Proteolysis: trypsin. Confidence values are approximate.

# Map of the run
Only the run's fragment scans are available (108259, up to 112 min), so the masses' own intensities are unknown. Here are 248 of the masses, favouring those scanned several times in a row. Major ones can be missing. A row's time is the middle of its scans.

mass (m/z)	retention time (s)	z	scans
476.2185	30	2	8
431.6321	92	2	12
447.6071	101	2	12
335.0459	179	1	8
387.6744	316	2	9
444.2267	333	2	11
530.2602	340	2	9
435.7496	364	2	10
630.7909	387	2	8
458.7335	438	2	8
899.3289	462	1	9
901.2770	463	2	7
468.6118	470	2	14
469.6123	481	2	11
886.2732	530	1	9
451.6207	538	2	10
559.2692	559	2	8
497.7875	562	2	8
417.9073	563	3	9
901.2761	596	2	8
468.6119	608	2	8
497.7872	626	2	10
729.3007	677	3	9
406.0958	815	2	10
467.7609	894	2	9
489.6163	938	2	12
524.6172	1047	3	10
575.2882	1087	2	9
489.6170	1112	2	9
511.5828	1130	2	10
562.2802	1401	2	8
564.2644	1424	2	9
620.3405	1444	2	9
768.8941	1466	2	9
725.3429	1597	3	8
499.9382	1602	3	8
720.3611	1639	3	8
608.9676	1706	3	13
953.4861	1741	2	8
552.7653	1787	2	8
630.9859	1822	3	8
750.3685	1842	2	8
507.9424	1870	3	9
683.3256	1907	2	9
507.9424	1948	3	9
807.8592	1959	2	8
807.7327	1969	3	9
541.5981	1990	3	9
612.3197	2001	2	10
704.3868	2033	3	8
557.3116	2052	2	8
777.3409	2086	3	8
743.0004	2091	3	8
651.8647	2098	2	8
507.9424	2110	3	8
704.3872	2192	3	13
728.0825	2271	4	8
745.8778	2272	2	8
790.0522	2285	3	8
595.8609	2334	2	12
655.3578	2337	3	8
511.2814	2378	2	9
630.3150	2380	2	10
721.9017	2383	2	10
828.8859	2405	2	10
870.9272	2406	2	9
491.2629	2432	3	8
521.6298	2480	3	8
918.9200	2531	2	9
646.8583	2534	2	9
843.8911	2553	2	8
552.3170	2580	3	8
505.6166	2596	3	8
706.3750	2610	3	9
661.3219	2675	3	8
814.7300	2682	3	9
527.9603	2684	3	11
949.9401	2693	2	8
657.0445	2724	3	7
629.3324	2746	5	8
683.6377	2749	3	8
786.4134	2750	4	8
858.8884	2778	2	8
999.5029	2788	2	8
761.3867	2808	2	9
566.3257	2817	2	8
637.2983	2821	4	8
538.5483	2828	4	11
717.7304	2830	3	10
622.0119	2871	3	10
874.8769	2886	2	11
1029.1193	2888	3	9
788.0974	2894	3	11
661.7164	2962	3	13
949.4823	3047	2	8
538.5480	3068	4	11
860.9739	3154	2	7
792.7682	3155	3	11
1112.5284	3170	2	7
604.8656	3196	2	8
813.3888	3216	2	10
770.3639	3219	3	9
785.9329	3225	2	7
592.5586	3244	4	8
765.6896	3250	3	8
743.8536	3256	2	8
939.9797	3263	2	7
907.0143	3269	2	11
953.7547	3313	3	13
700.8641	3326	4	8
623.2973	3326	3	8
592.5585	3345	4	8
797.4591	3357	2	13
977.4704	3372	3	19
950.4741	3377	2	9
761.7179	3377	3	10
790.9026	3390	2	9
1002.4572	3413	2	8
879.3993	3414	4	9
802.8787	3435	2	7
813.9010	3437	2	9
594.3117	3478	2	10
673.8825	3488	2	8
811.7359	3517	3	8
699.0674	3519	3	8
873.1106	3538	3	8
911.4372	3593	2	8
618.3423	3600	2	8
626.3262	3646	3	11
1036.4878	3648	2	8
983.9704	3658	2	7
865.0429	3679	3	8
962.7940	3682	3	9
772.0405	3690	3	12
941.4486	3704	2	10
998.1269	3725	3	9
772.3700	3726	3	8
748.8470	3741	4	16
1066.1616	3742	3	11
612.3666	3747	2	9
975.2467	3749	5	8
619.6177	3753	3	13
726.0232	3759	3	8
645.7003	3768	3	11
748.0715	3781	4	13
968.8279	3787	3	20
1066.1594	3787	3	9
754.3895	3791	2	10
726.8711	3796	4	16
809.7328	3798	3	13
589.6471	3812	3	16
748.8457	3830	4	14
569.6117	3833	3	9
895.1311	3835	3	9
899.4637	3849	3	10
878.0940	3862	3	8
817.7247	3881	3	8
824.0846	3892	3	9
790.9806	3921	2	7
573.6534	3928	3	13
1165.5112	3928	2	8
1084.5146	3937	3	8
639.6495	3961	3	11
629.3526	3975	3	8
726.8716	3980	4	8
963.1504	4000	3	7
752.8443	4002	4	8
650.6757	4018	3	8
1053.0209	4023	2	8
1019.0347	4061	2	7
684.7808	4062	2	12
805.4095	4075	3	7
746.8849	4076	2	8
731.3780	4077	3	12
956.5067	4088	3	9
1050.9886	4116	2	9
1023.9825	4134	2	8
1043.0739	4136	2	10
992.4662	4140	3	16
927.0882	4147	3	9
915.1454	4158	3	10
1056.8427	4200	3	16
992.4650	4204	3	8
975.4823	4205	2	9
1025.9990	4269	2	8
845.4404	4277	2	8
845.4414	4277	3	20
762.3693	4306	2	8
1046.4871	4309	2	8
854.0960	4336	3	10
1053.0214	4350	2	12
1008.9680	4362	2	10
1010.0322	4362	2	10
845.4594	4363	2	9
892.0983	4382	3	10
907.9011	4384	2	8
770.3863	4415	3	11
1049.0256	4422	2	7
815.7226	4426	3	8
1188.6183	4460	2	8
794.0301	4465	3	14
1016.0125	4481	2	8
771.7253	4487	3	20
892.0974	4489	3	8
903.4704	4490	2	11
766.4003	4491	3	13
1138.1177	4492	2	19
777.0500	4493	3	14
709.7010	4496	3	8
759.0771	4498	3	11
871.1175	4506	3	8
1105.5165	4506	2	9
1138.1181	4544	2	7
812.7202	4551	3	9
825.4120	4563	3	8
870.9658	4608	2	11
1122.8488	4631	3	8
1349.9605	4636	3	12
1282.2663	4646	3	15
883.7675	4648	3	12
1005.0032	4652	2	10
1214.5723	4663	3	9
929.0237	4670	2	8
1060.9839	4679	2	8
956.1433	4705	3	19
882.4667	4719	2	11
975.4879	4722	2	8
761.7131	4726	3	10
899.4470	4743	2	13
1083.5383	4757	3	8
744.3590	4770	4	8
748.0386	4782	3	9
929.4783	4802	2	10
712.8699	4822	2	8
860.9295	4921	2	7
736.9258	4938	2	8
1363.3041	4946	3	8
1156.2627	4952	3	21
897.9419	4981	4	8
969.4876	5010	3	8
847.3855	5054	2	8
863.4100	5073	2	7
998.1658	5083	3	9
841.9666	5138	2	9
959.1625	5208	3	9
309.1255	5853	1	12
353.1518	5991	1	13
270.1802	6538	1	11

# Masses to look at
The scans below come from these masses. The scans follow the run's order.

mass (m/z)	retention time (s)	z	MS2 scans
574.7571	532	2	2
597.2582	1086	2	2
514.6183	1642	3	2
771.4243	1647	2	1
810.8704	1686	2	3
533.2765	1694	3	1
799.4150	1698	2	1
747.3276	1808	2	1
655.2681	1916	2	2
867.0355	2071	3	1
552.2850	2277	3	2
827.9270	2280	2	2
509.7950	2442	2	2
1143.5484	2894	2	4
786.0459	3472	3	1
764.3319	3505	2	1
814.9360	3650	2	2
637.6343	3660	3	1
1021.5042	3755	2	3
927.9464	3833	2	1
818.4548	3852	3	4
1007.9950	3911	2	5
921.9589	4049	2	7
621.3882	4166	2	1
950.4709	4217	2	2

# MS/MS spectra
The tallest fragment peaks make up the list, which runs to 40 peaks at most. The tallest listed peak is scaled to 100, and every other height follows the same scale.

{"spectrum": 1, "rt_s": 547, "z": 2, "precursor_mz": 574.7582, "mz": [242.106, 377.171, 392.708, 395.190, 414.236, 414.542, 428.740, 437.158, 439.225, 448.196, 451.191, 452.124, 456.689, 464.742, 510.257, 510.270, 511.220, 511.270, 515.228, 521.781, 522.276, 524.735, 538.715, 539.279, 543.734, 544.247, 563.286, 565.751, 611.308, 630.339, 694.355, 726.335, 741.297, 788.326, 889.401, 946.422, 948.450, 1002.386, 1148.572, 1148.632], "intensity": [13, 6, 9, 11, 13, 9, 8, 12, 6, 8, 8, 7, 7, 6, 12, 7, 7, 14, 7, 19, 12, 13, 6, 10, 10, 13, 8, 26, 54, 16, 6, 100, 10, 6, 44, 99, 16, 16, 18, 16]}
Assigned peaks: y3 = 439.225; y4 = 510.270; y5 = 611.308; y6 = 726.335; y7 = 889.401; y8 = 946.422; y9-H2O++ = 515.228; precursor-H2O++ = 565.751
ID: TTGYDTATYR (almost certain, 99%)

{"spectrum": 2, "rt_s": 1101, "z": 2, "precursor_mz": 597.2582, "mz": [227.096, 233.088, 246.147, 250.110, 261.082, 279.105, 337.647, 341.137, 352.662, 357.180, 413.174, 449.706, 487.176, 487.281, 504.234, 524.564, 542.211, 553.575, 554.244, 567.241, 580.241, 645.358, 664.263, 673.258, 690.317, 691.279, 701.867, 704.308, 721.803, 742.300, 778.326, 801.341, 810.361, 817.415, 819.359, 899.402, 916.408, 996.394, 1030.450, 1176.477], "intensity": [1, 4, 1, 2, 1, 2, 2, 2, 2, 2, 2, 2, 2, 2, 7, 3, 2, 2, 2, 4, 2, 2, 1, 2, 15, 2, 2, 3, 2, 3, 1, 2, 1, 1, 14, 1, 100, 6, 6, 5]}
Assigned peaks: y4 = 504.234; y5 = 690.317; y6 = 819.359; y7 = 916.408; y8 = 1030.450; y3-H2O = 357.180; y6-H2O = 801.341; y7-H2O++ = 449.706; b2-NH3 = 261.082; b4-NH3 = 487.176; b5-NH3 = 673.258; internal PEWEEA = 742.300
ID: YNPEWEEAR (almost certain, 99%)

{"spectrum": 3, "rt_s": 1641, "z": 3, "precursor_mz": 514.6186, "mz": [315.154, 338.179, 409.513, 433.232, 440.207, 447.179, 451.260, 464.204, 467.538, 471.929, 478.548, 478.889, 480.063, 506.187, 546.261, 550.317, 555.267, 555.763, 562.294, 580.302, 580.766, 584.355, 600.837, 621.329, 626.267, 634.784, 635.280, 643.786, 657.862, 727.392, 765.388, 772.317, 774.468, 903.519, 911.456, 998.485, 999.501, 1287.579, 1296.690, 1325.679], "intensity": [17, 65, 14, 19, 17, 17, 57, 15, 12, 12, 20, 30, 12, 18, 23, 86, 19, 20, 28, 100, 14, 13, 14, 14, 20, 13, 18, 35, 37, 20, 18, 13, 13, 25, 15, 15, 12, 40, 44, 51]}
Assigned peaks: y7 = 774.468; y8 = 903.519; y10++ = 550.317; y11++ = 600.837; y12++ = 657.862; y12-H2O = 1296.690; y14-NH3++ = 727.392; b7-H2O = 621.329
ID: AGVNTPVETVDAIKK (highly likely, 90%)

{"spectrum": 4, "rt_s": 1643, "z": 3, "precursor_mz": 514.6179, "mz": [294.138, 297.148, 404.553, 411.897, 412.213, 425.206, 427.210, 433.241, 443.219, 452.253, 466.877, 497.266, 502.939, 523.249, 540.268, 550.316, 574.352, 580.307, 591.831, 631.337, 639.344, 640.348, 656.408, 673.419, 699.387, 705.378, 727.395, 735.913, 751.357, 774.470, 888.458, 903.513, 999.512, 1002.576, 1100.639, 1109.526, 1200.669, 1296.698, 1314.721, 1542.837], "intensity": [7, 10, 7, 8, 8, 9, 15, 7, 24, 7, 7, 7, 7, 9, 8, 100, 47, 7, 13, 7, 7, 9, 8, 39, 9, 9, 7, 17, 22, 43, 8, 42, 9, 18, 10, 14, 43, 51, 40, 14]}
Same precursor as scan 3 and at about the same time. Shared peaks include scan 3's y7, y8 and y10++.
Assigned peaks: y5 = 574.352; y6 = 673.419; y7 = 774.470; y8 = 903.513; y8++ = 452.253; y9 = 1002.576; y10++ = 550.316; y11 = 1200.669; y12 = 1314.721; y14++ = 735.913; b5 = 443.219; b6 = 540.268; b7 = 639.344; y6-NH3 = 656.408; y11-H2O++ = 591.831; y12-H2O = 1296.698; y14-NH3++ = 727.395; b5-H2O = 425.206; b6-NH3 = 523.249; b8-NH3 = 751.357; internal VNTP = 412.213
ID: AGVNTPVETVDAIKK (almost certain, 99%)

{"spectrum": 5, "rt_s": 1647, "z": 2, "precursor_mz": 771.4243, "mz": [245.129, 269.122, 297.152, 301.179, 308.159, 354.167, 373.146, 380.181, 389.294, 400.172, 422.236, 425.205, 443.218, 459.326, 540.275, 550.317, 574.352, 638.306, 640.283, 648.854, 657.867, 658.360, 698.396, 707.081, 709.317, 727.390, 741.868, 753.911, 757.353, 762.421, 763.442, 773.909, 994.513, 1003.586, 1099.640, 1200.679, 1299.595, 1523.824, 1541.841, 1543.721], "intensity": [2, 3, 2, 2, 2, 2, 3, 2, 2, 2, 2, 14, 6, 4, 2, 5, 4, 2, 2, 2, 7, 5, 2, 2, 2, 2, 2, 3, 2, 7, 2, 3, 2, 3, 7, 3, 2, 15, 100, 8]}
The same neutral mass as scan 4, at another charge and at about the same time. The peaks in common include scan 4's b5, b6, y5, y10++ and y11.
Assigned peaks: y4 = 459.326; y5 = 574.352; y10 = 1099.640; y10++ = 550.317; y11 = 1200.679; y12++ = 657.867; b5 = 443.218; b6 = 540.275; y12-H2O++ = 648.854; y13-H2O++ = 698.396; y14-NH3++ = 727.390; precursor-H2O++ = 762.421; precursor = 1541.841
ID: AGVNTPVETVDAIKK (highly likely, 90%)

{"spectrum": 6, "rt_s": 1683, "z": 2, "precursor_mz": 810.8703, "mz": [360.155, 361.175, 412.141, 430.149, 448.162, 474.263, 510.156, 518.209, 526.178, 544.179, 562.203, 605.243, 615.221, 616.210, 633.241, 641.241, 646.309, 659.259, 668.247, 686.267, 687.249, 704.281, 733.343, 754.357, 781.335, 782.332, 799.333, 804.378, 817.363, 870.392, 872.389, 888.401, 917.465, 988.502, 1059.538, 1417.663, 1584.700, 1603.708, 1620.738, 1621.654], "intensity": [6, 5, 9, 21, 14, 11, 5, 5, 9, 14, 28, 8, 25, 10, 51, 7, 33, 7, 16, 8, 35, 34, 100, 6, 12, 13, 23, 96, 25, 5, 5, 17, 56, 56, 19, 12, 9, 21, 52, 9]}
Assigned peaks: y3 = 361.175; y4 = 474.263; y6 = 646.309; y7 = 733.343; y8 = 804.378; y9 = 917.465; y10 = 988.502; y11 = 1059.538; b5 = 448.162; b6 = 562.203; b7 = 633.241; b8 = 704.281; b9 = 817.363; b10 = 888.401; b5-H2O = 430.149; b7-H2O = 615.221; b7-NH3 = 616.210; b8-H2O = 686.267; b8-NH3 = 687.249; b10-H2O = 870.392; precursor = 1620.738
ID: DSSSANAALASGDLDAR (almost certain, 99%)

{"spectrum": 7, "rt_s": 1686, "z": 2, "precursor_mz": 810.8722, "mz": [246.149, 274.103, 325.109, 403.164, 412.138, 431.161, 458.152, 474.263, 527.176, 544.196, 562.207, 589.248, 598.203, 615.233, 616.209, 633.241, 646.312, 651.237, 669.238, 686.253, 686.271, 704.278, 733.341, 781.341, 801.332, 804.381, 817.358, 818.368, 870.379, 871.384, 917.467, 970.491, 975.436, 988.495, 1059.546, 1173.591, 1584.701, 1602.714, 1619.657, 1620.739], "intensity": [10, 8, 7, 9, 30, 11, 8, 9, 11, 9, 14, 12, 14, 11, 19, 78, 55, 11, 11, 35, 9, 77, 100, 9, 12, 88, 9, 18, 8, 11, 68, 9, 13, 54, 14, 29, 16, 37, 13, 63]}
The same precursor as scan 6 and at about the same time. Recurring here: that scan's b9, y4, y6, y7, y8, y9, y10 and y11.
Assigned peaks: y4 = 474.263; y6 = 646.312; y7 = 733.341; y8 = 804.381; y9 = 917.467; y10 = 988.495; y11 = 1059.546; y12 = 1173.591; b6 = 562.207; b7 = 633.241; b8 = 704.278; b9 = 817.358; b11 = 975.436; y10-H2O = 970.491; b6-H2O = 544.196; b7-H2O = 615.233; b7-NH3 = 616.209; b8-H2O = 686.271; b10-H2O = 870.379; b10-NH3 = 871.384; precursor = 1620.739
ID: DSSSANAALASGDLDAR (almost certain, 99%)

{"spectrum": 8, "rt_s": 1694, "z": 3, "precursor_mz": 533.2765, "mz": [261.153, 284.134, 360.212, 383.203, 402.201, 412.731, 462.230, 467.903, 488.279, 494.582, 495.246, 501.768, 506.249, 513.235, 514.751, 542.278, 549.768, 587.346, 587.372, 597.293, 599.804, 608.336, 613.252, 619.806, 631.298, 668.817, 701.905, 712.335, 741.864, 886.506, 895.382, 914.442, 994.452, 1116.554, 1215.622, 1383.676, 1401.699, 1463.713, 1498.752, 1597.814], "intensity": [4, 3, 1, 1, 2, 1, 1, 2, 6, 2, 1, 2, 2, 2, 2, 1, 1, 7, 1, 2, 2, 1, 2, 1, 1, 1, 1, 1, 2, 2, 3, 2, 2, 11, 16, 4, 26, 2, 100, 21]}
Assigned peaks: y2 = 261.153; y4 = 488.279; y5 = 587.346; y8 = 886.506; y10 = 1116.554; y11 = 1215.622; y12 = 1401.699; y12+++ = 467.903; y13 = 1498.752; b3 = 383.203; b5 = 597.293; b9++ = 506.249; b11++ = 619.806; y11-NH3++ = 599.804; y12-H2O = 1383.676; b9-NH3 = 994.452; precursor = 1597.814; internal PW = 284.134; internal PWVDD = 613.252
ID: VPWVDDNGKVQVNK (almost certain, 99%)

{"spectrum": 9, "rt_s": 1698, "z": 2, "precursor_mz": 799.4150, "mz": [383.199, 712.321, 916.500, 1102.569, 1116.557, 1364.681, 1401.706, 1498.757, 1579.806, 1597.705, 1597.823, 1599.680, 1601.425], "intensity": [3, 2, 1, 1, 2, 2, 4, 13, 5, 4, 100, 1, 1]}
Same neutral mass as scan 8, at another charge and at about the same time. Recurring here: scan 8's y10, y12 and y13.
Assigned peaks: y10 = 1116.557; y12 = 1401.706; y13 = 1498.757; b6 = 712.321; precursor = 1597.823
ID: VPWVDDNGKVQVNK (highly likely, 90%)

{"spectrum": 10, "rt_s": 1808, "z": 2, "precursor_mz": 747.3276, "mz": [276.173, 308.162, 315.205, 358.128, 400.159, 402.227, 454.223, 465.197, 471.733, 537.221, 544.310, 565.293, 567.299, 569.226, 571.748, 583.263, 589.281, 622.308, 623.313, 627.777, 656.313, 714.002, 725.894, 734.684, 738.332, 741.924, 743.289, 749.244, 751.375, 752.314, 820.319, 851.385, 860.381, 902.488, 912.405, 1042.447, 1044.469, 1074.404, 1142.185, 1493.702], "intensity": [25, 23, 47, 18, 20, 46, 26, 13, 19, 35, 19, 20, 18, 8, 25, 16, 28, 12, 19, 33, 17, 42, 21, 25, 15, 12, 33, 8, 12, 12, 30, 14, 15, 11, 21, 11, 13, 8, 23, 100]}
Assigned peaks: y3 = 315.205; y4 = 402.227; y5 = 565.293; y6 = 622.308; y11++ = 627.777; b4 = 454.223; b5 = 583.263; b6 = 743.289; b9-H2O = 1074.404; precursor-H2O++ = 738.332
ID: [Gln->pyro-Glu]-QQLTEC[Carbamidomethyl]EGYSPAK (almost certain, 99%)

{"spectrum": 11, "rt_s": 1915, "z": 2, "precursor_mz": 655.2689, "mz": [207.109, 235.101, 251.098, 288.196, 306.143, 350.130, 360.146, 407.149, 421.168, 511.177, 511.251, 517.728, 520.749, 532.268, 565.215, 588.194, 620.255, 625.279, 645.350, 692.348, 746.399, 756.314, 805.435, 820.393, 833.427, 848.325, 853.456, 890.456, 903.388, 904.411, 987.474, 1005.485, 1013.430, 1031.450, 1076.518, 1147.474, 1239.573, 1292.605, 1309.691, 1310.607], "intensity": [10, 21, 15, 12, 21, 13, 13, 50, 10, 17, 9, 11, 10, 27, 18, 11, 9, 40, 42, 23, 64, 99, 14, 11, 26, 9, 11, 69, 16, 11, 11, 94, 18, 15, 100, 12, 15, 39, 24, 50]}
Assigned peaks: y5 = 625.279; y6 = 756.314; y7 = 903.388; y8 = 1031.450; b3 = 407.149; y8-H2O = 1013.430; y9-NH3++ = 565.215; a2 = 251.098
ID: YDQFMDEYAK (highly likely, 90%)

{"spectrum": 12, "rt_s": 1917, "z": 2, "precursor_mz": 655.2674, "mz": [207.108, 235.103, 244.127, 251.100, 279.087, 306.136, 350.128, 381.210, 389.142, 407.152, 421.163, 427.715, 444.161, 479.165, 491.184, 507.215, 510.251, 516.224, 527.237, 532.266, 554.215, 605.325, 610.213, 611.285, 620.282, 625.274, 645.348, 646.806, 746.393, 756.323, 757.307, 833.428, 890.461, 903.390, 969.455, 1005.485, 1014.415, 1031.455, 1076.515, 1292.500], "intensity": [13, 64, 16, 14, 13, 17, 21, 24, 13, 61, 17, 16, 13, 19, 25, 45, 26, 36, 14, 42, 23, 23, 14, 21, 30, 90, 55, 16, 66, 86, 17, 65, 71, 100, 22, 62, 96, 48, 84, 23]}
Same precursor as scan 11 and at about the same time. The peaks in common include that scan's b3, y5, y6, y7 and y8.
Assigned peaks: y3 = 381.210; y4 = 510.251; y5 = 625.274; y6 = 756.323; y7 = 903.390; y8 = 1031.455; y8++ = 516.224; b3 = 407.152; b4 = 554.215; y8-NH3 = 1014.415; y8-H2O++ = 507.215; b3-H2O = 389.142; a2 = 251.100
ID: YDQFMDEYAK (almost certain, 99%)

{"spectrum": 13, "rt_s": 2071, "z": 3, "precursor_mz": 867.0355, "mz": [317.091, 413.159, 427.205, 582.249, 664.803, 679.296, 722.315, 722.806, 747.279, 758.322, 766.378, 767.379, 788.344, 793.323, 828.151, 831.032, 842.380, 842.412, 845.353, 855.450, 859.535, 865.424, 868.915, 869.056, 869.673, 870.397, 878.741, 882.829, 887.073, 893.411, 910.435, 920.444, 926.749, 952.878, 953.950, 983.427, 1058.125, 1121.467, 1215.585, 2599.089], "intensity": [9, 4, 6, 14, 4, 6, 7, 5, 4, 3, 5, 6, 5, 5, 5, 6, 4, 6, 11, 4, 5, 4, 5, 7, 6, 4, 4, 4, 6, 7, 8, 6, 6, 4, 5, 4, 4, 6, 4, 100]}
Assigned peaks: y5 = 582.249; y7 = 766.378; y8++ = 427.205; y9 = 910.435; b14++ = 845.353; b17++ = 952.878; y9-NH3 = 893.411; b13-NH3++ = 793.323; precursor = 2599.089
ID: LDNPYTHTYSYSC[Carbamidomethyl]SGSAITC[Carbamidomethyl]SSK (about even, 60%); or none of these (about even, 40%)

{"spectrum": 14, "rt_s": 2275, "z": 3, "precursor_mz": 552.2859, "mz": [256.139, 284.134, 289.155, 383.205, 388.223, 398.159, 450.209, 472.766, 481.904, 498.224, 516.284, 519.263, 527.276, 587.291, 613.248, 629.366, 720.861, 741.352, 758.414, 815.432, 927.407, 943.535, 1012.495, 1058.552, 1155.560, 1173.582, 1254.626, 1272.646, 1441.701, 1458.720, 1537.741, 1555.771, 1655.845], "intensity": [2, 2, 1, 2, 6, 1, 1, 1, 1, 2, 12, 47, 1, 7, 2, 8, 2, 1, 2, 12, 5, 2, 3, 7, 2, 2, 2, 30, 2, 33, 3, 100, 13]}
Assigned peaks: y8 = 943.535; y9 = 1058.552; y10 = 1173.582; y10++ = 587.291; y11 = 1272.646; y12 = 1458.720; y13 = 1555.771; y13+++ = 519.263; b3 = 383.205; y10-H2O = 1155.560; y11-H2O = 1254.626; y12-NH3 = 1441.701; y12-H2O++ = 720.861
ID: VPWVDDNGK[Carbamidomethyl]VQVNK (less likely, 25%); or VPWVDD[Carbamidomethyl]NGKVQVNK (less likely, 5%); or none of these (more likely than not, 70%)

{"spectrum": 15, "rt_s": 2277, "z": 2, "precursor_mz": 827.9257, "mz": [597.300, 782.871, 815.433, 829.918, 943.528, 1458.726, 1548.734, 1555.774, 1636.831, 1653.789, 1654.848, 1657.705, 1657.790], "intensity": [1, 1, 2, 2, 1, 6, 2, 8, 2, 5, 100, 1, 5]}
Assigned peaks: y8 = 943.528; y12 = 1458.726; y13 = 1555.774; b5 = 597.300; precursor = 1654.848
ID: VPWVDDNGK[Carbamidomethyl]VQVNK (less likely, 30%); or none of these (more likely than not, 70%)

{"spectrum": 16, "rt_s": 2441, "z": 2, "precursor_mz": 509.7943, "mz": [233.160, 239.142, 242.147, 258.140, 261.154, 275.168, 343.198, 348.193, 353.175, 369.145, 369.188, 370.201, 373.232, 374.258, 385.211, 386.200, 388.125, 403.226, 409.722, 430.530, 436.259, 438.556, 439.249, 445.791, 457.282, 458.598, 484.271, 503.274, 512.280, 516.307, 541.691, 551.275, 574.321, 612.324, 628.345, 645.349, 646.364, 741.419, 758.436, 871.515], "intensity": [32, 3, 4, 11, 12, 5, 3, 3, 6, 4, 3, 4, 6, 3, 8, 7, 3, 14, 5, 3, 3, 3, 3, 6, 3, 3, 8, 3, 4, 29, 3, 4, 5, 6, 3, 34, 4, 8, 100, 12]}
Assigned peaks: y2 = 275.168; y3 = 403.226; y4 = 516.307; y5 = 645.349; y6 = 758.436; y7 = 871.515; y7++ = 436.259; b2 = 261.154; y2-NH3 = 258.140; y3-NH3 = 386.200; a2 = 233.160; internal IQ = 242.147; internal LEIQ = 484.271
ID: FILEIQQK (almost certain, 98%)

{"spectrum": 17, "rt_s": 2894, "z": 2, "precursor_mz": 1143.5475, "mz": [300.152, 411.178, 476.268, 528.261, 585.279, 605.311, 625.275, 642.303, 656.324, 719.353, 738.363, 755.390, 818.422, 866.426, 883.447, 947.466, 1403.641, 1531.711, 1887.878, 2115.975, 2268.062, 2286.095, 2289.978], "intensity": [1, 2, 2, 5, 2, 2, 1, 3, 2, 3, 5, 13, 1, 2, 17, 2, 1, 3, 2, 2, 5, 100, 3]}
Assigned peaks: y4 = 476.268; y5 = 605.311; y6 = 719.353; y7 = 818.422; y8 = 947.466; y12 = 1403.641; y13 = 1531.711; y16 = 1887.878; y18 = 2115.975; b3 = 300.152; b5 = 528.261; b6 = 642.303; b7 = 755.390; b8 = 883.447; b6-NH3 = 625.275; b7-NH3 = 738.363; b8-NH3 = 866.426; precursor = 2286.095
ID: VAEVENIQPTEEEVNEEISK (almost certain, 99%)

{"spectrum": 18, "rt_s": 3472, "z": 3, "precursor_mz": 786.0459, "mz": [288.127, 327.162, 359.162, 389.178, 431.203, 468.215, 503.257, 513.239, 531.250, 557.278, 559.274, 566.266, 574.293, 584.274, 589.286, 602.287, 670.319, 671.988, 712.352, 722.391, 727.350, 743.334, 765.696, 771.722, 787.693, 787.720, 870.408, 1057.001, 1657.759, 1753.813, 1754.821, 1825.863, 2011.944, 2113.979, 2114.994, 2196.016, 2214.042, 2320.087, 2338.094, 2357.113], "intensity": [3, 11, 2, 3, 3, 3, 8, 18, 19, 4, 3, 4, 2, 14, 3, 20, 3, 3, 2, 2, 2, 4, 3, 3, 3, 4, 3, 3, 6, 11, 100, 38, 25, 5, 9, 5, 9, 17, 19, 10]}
Assigned peaks: y4 = 557.278; y15 = 1657.759; y16 = 1754.821; y17 = 1825.863; y18 = 2011.944; y19++ = 1057.001; y20 = 2214.042; b5 = 531.250; b6 = 602.287; y20-H2O = 2196.016; b4-H2O = 327.162; b5-H2O = 513.239; b6-H2O = 584.274; a5 = 503.257; a6 = 574.293; internal TTW = 389.178
ID: AATTWAPPAAYQDGMIGPHWSK (highly likely, 90%)

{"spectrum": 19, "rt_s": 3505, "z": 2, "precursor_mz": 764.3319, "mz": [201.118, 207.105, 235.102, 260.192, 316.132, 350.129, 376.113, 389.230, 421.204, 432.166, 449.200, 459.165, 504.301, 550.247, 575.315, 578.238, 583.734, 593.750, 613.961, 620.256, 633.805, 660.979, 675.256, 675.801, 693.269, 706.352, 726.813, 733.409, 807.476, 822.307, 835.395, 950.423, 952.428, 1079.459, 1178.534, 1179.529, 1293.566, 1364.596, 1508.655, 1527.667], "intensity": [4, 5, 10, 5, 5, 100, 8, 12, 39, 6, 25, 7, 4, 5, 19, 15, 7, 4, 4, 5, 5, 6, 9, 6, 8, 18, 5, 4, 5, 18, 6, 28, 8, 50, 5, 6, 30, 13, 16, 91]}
Assigned peaks: y2 = 260.192; y3 = 389.230; y4 = 575.315; y5 = 706.352; y6 = 835.395; y7 = 950.423; y8 = 1079.459; y9 = 1178.534; y10 = 1293.566; y11 = 1364.596; b2 = 235.102; b3 = 350.129; b4 = 449.200; b5 = 578.238; b6 = 693.269; b7 = 822.307; b6-H2O = 675.256; a4 = 421.204; a5 = 550.247; internal DEM = 376.113; internal DVED = 459.165; y9 isotope = 1179.529
ID: YADVEDEMWELK (almost certain, 99%)

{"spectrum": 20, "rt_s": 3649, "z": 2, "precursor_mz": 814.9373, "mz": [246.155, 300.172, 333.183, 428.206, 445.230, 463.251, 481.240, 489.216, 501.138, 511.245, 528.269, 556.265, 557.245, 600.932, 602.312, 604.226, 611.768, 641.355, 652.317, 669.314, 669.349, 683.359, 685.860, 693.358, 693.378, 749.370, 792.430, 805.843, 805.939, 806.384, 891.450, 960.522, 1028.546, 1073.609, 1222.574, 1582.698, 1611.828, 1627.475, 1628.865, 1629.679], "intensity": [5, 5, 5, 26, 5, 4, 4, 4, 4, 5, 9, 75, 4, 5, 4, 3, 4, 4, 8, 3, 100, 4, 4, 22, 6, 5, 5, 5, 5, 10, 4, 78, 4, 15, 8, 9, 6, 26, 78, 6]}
Assigned peaks: y2 = 246.155; y3 = 333.183; y6 = 693.358; y7 = 792.430; y9 = 960.522; y10 = 1073.609; b4 = 428.206; b5 = 556.265; b6 = 669.349; y13-NH3++ = 685.860; b6-NH3 = 652.317; b7-NH3 = 749.370; a5 = 528.269; a6 = 641.355; precursor-H2O++ = 805.939; precursor = 1628.865
ID: [Carbamidomethyl]-IAGEQLPAVFNVSAR (more likely than not, 70%); or none of these (less likely, 30%)

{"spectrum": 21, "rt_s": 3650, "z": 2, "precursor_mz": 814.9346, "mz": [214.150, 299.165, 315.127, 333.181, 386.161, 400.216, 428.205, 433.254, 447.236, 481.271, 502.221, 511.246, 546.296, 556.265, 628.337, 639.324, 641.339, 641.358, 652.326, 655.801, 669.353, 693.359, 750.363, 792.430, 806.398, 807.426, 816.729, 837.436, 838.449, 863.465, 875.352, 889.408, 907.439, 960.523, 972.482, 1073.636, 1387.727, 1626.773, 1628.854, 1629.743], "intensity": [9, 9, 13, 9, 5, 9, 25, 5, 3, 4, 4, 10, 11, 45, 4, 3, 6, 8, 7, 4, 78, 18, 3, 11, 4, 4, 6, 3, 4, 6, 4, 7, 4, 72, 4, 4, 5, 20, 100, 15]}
Assigned peaks: y3 = 333.181; y5 = 546.296; y6 = 693.359; y7 = 792.430; y8 = 863.465; y9 = 960.523; y13 = 1387.727; b3 = 299.165; b4 = 428.205; b5 = 556.265; b6 = 669.353; b8 = 837.436; b6-NH3 = 652.326; a2 = 214.150; a4 = 400.216; a6 = 641.358; precursor = 1628.854; internal GEQ = 315.127; internal AGEQ = 386.161; internal PAVFNV = 628.337
ID: [Carbamidomethyl]-IAGEQLPAVFNVSAR (more likely than not, 75%); or none of these (less likely, 25%)

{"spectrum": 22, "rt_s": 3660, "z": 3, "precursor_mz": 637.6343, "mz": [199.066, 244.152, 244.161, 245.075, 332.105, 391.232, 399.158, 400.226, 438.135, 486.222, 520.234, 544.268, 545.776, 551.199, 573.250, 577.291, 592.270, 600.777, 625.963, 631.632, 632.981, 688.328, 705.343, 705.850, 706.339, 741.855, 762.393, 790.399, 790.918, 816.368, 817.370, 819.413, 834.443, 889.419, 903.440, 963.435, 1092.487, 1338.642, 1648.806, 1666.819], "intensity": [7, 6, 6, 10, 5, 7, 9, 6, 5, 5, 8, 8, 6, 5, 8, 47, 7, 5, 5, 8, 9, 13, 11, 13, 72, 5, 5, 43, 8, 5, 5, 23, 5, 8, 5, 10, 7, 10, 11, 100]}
Assigned peaks: y2 = 244.161; y3 = 391.232; y5 = 577.291; y6 = 706.339; y7 = 819.413; y11 = 1338.642; y12++ = 705.343; y14++ = 790.399; y15 = 1666.819; b2 = 245.075; b3 = 332.105; b6 = 573.250; b8 = 816.368; b9 = 963.435; b10 = 1092.487; y6-H2O = 688.328; y15-H2O = 1648.806; y16-H2O++ = 889.419; precursor-H2O+++ = 631.632; internal KDFE = 520.234; y12++ isotope = 705.850
ID: DESGLAKDFEIEGEFPK (almost certain, 99%)

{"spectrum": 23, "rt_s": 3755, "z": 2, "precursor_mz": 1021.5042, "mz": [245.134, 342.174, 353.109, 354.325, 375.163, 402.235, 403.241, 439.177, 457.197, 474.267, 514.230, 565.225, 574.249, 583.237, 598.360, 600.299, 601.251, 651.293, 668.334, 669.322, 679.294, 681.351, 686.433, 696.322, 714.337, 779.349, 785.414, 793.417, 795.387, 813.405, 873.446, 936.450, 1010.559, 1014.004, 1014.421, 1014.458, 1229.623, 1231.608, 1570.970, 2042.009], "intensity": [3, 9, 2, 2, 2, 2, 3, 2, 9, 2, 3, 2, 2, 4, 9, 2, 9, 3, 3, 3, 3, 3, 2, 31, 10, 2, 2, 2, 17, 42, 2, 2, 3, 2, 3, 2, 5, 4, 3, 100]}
Assigned peaks: y3 = 402.235; y5 = 598.360; y8 = 873.446; y11 = 1229.623; y15++ = 793.417; b3 = 342.174; b4 = 457.197; b5 = 514.230; b6 = 601.251; b7 = 714.337; b8 = 813.405; b6-H2O = 583.237; b7-H2O = 696.322; b8-H2O = 795.387; precursor = 2042.009
ID: NVQDGSIVPVC[Carbamidomethyl]MGSPVNLR (highly likely, 90%)

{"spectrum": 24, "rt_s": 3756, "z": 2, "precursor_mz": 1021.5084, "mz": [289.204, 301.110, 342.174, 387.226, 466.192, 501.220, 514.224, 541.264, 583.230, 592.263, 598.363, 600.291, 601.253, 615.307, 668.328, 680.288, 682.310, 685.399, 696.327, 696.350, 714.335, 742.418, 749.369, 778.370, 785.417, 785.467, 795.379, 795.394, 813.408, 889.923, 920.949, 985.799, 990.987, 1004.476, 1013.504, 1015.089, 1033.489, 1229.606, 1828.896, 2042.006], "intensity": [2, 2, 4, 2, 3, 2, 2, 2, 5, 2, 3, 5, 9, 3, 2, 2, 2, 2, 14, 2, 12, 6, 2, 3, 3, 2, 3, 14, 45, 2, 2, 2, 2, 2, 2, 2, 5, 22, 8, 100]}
Same precursor as scan 23 and at about the same time. Shared peaks include that scan's b3, b5, b6, b7, b8, y5 and y11.
Assigned peaks: y5 = 598.363; y6 = 685.399; y7 = 742.418; y9 = 1033.489; y11 = 1229.606; y11++ = 615.307; y17 = 1828.896; b3 = 342.174; b5 = 514.224; b6 = 601.253; b7 = 714.335; b8 = 813.408; b7-H2O = 696.327; b8-H2O = 795.394; precursor = 2042.006; internal QDG = 301.110
ID: NVQDGSIVPVC[Carbamidomethyl]MGSPVNLR (almost certain, 99%)

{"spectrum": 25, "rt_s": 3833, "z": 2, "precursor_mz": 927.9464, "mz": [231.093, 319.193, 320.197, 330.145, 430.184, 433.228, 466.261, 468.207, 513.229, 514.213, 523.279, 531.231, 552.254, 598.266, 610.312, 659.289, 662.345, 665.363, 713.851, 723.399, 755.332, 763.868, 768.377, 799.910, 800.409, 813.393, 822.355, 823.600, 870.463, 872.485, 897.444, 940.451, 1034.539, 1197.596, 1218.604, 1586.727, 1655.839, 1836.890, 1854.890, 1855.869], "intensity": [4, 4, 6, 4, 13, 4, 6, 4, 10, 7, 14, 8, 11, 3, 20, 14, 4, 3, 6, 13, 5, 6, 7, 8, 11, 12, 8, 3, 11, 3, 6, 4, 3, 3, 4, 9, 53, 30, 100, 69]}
Assigned peaks: y3 = 319.193; y4 = 466.261; y5 = 523.279; y6 = 610.312; y7 = 723.399; y8 = 870.463; b2 = 231.093; b4 = 430.184; b5 = 531.231; b6 = 659.289; b7 = 822.355; y13-H2O++ = 768.377; b5-H2O = 513.229; b5-NH3 = 514.213
ID: TEAQTQYYFLSGFTAK (almost certain, 99%)

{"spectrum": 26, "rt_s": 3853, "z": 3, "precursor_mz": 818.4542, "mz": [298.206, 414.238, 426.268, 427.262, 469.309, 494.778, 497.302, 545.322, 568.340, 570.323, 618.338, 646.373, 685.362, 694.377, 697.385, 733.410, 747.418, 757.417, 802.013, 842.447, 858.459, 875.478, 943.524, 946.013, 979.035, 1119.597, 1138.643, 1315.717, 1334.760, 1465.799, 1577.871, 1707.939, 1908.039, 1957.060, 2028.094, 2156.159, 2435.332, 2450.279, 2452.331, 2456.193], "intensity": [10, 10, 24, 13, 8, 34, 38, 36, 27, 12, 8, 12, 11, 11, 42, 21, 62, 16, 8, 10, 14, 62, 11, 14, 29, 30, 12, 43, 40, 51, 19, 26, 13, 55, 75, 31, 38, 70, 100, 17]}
Assigned peaks: y5 = 545.322; y6 = 646.373; y7 = 747.418; y8 = 875.478; y9++ = 494.778; y10 = 1119.597; y12 = 1315.717; y17++ = 943.524; y18 = 1957.060; y18++ = 979.035; y19 = 2028.094; y20 = 2156.159; b3 = 298.206; b4 = 426.268; b5 = 497.302; b6 = 568.340; b7 = 697.385; b11 = 1138.643; b12++ = 618.338; b13 = 1334.760; b14 = 1465.799; b14++ = 733.410; y8-NH3 = 858.459; y13-NH3++ = 685.362; b18-H2O++ = 946.013; a5 = 469.309
ID: AIIQAAEELKAPVMIQTTPSTIK (almost certain, 99%)

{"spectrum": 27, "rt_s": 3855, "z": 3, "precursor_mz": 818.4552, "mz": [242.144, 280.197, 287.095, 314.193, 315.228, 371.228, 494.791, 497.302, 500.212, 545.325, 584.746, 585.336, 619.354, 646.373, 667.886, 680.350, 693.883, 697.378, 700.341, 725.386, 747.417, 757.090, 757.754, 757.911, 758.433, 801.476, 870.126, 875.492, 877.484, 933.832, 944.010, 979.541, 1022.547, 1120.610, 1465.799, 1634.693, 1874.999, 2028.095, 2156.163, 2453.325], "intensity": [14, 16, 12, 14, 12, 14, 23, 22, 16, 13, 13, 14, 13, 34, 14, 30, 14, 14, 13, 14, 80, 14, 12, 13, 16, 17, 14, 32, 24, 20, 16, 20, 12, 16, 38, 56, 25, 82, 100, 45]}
Same precursor as scan 26 and at about the same time. Recurring here: that scan's b7, b14, y5, y6, y7, y8, y19 and y20.
Assigned peaks: y5 = 545.325; y6 = 646.373; y7 = 747.417; y8 = 875.492; y9++ = 494.791; y13++ = 693.883; y19 = 2028.095; y20 = 2156.163; b5 = 497.302; b7 = 697.378; b13++ = 667.886; b14 = 1465.799; b3-H2O = 280.197; b7-NH3 = 680.350; b11-H2O = 1120.610; internal ELK = 371.228
ID: AIIQAAEELKAPVMIQTTPSTIK (almost certain, 99%)

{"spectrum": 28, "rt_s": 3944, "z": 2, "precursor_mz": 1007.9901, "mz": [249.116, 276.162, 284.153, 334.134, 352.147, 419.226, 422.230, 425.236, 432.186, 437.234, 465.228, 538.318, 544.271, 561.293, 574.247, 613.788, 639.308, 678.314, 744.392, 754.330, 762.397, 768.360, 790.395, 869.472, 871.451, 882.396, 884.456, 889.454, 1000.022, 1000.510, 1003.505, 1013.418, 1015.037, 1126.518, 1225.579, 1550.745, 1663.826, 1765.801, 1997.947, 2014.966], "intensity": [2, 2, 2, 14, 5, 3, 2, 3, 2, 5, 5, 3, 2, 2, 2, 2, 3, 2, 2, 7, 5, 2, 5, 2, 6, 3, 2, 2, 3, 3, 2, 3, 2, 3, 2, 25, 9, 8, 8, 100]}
Assigned peaks: y5 = 639.308; y6 = 754.330; y7 = 882.396; y8 = 1013.418; y9 = 1126.518; y10 = 1225.579; y13 = 1550.745; y14 = 1663.826; b3 = 352.147; b4 = 465.228; b7 = 790.395; b8 = 889.454; b3-H2O = 334.134; b5-H2O = 544.271; b8-H2O = 871.451; a4 = 437.234; a7 = 762.397; precursor = 2014.966; internal PDIV = 425.236; internal PDIVL = 538.318
ID: YSTLPDIVLMQDNSYQK (almost certain, 99%)

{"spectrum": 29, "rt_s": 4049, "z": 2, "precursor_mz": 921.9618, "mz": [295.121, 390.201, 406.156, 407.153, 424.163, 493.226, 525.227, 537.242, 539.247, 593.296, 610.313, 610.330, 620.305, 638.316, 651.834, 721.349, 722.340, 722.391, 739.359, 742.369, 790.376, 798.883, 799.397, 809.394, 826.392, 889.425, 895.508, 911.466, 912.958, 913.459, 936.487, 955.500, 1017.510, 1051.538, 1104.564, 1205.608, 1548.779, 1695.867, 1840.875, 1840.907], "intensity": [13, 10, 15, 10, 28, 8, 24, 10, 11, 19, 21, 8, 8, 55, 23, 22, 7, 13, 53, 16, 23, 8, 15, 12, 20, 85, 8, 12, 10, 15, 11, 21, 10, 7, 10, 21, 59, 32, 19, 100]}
Assigned peaks: y2 = 295.121; y3 = 424.163; y4 = 537.242; y8 = 889.425; y9 = 1017.510; y10 = 1104.564; y14++ = 798.883; b4 = 525.227; b5 = 638.316; b6 = 739.359; b7 = 826.392; b9 = 1051.538; b11 = 1205.608; b14 = 1548.779; b15 = 1695.867; y3-H2O = 406.156; y14-NH3++ = 790.376; b5-H2O = 620.305; b6-H2O = 721.349; b8-H2O = 936.487; precursor-H2O++ = 912.958; precursor-NH3++ = 913.459; internal IEF = 390.201; internal YDLT = 493.226; internal FYDL = 539.247
ID: VFYDLTSKPPGTIEFE (almost certain, 99%)

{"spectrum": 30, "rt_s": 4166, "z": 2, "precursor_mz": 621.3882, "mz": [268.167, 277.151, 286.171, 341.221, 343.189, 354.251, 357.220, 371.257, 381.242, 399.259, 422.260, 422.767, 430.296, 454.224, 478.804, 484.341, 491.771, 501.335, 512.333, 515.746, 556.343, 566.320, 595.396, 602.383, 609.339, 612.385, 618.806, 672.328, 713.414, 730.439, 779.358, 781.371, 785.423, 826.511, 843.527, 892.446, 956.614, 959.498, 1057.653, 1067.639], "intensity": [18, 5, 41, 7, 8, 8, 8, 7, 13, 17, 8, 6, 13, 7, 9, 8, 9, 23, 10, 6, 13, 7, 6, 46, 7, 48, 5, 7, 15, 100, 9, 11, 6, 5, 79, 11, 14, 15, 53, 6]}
Assigned peaks: y4 = 430.296; y5 = 501.335; y6 = 602.383; y7 = 730.439; y8 = 843.527; y8++ = 422.260; y9 = 956.614; y9++ = 478.804; y10 = 1057.653; b3 = 286.171; b4 = 399.259; b5 = 512.333; y7-NH3 = 713.414; y7-NH3++ = 357.220; y8-NH3 = 826.511; b3-H2O = 268.167; b4-H2O = 381.242; a5 = 484.341; precursor-H2O++ = 612.385
ID: ALTLLQTAGLLK (almost certain, 99%)

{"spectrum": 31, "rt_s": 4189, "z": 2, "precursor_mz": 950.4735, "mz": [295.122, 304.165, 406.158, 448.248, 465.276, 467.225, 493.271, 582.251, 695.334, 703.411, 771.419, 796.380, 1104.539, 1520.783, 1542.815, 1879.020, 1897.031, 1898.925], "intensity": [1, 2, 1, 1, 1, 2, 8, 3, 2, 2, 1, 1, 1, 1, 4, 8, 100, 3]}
Assigned peaks: y10 = 1104.539; b2 = 304.165; b3 = 467.225; b4 = 582.251; b5 = 695.334; b6 = 796.380; y3-H2O = 406.158
ID: [Carbamidomethyl]-VFYDLTSKPPGTIEFE (about even, 40%); or none of these (about even, 60%)

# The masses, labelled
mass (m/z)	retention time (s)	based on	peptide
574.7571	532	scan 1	TTGYDTATYR
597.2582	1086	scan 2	YNPEWEEAR
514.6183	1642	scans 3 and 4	AGVNTPVETVDAIKK
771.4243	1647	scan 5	AGVNTPVETVDAIKK
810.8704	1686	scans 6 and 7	DSSSANAALASGDLDAR
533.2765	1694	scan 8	VPWVDDNGKVQVNK
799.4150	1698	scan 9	VPWVDDNGKVQVNK
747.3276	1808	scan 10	[Gln->pyro-Glu]-QQLTEC[Carbamidomethyl]EGYSPAK
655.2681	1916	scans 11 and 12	YDQFMDEYAK
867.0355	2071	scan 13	LDNPYTHTYSYSC[Carbamidomethyl]SGSAITC[Carbamidomethyl]SSK (uncertain)
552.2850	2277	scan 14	VPWVDDNGK[Carbamidomethyl]VQVNK (only a guess)
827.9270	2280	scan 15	VPWVDDNGK[Carbamidomethyl]VQVNK (only a guess)
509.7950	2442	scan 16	FILEIQQK
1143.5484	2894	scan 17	VAEVENIQPTEEEVNEEISK
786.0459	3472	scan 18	AATTWAPPAAYQDGMIGPHWSK
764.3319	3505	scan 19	YADVEDEMWELK
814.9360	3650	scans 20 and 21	[Carbamidomethyl]-IAGEQLPAVFNVSAR (uncertain)
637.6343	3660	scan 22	DESGLAKDFEIEGEFPK
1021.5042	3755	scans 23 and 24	NVQDGSIVPVC[Carbamidomethyl]MGSPVNLR
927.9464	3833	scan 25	TEAQTQYYFLSGFTAK
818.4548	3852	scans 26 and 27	AIIQAAEELKAPVMIQTTPSTIK
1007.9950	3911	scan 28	YSTLPDIVLMQDNSYQK
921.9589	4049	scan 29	VFYDLTSKPPGTIEFE
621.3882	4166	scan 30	ALTLLQTAGLLK
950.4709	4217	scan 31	[Carbamidomethyl]-VFYDLTSKPPGTIEFE (only a guess)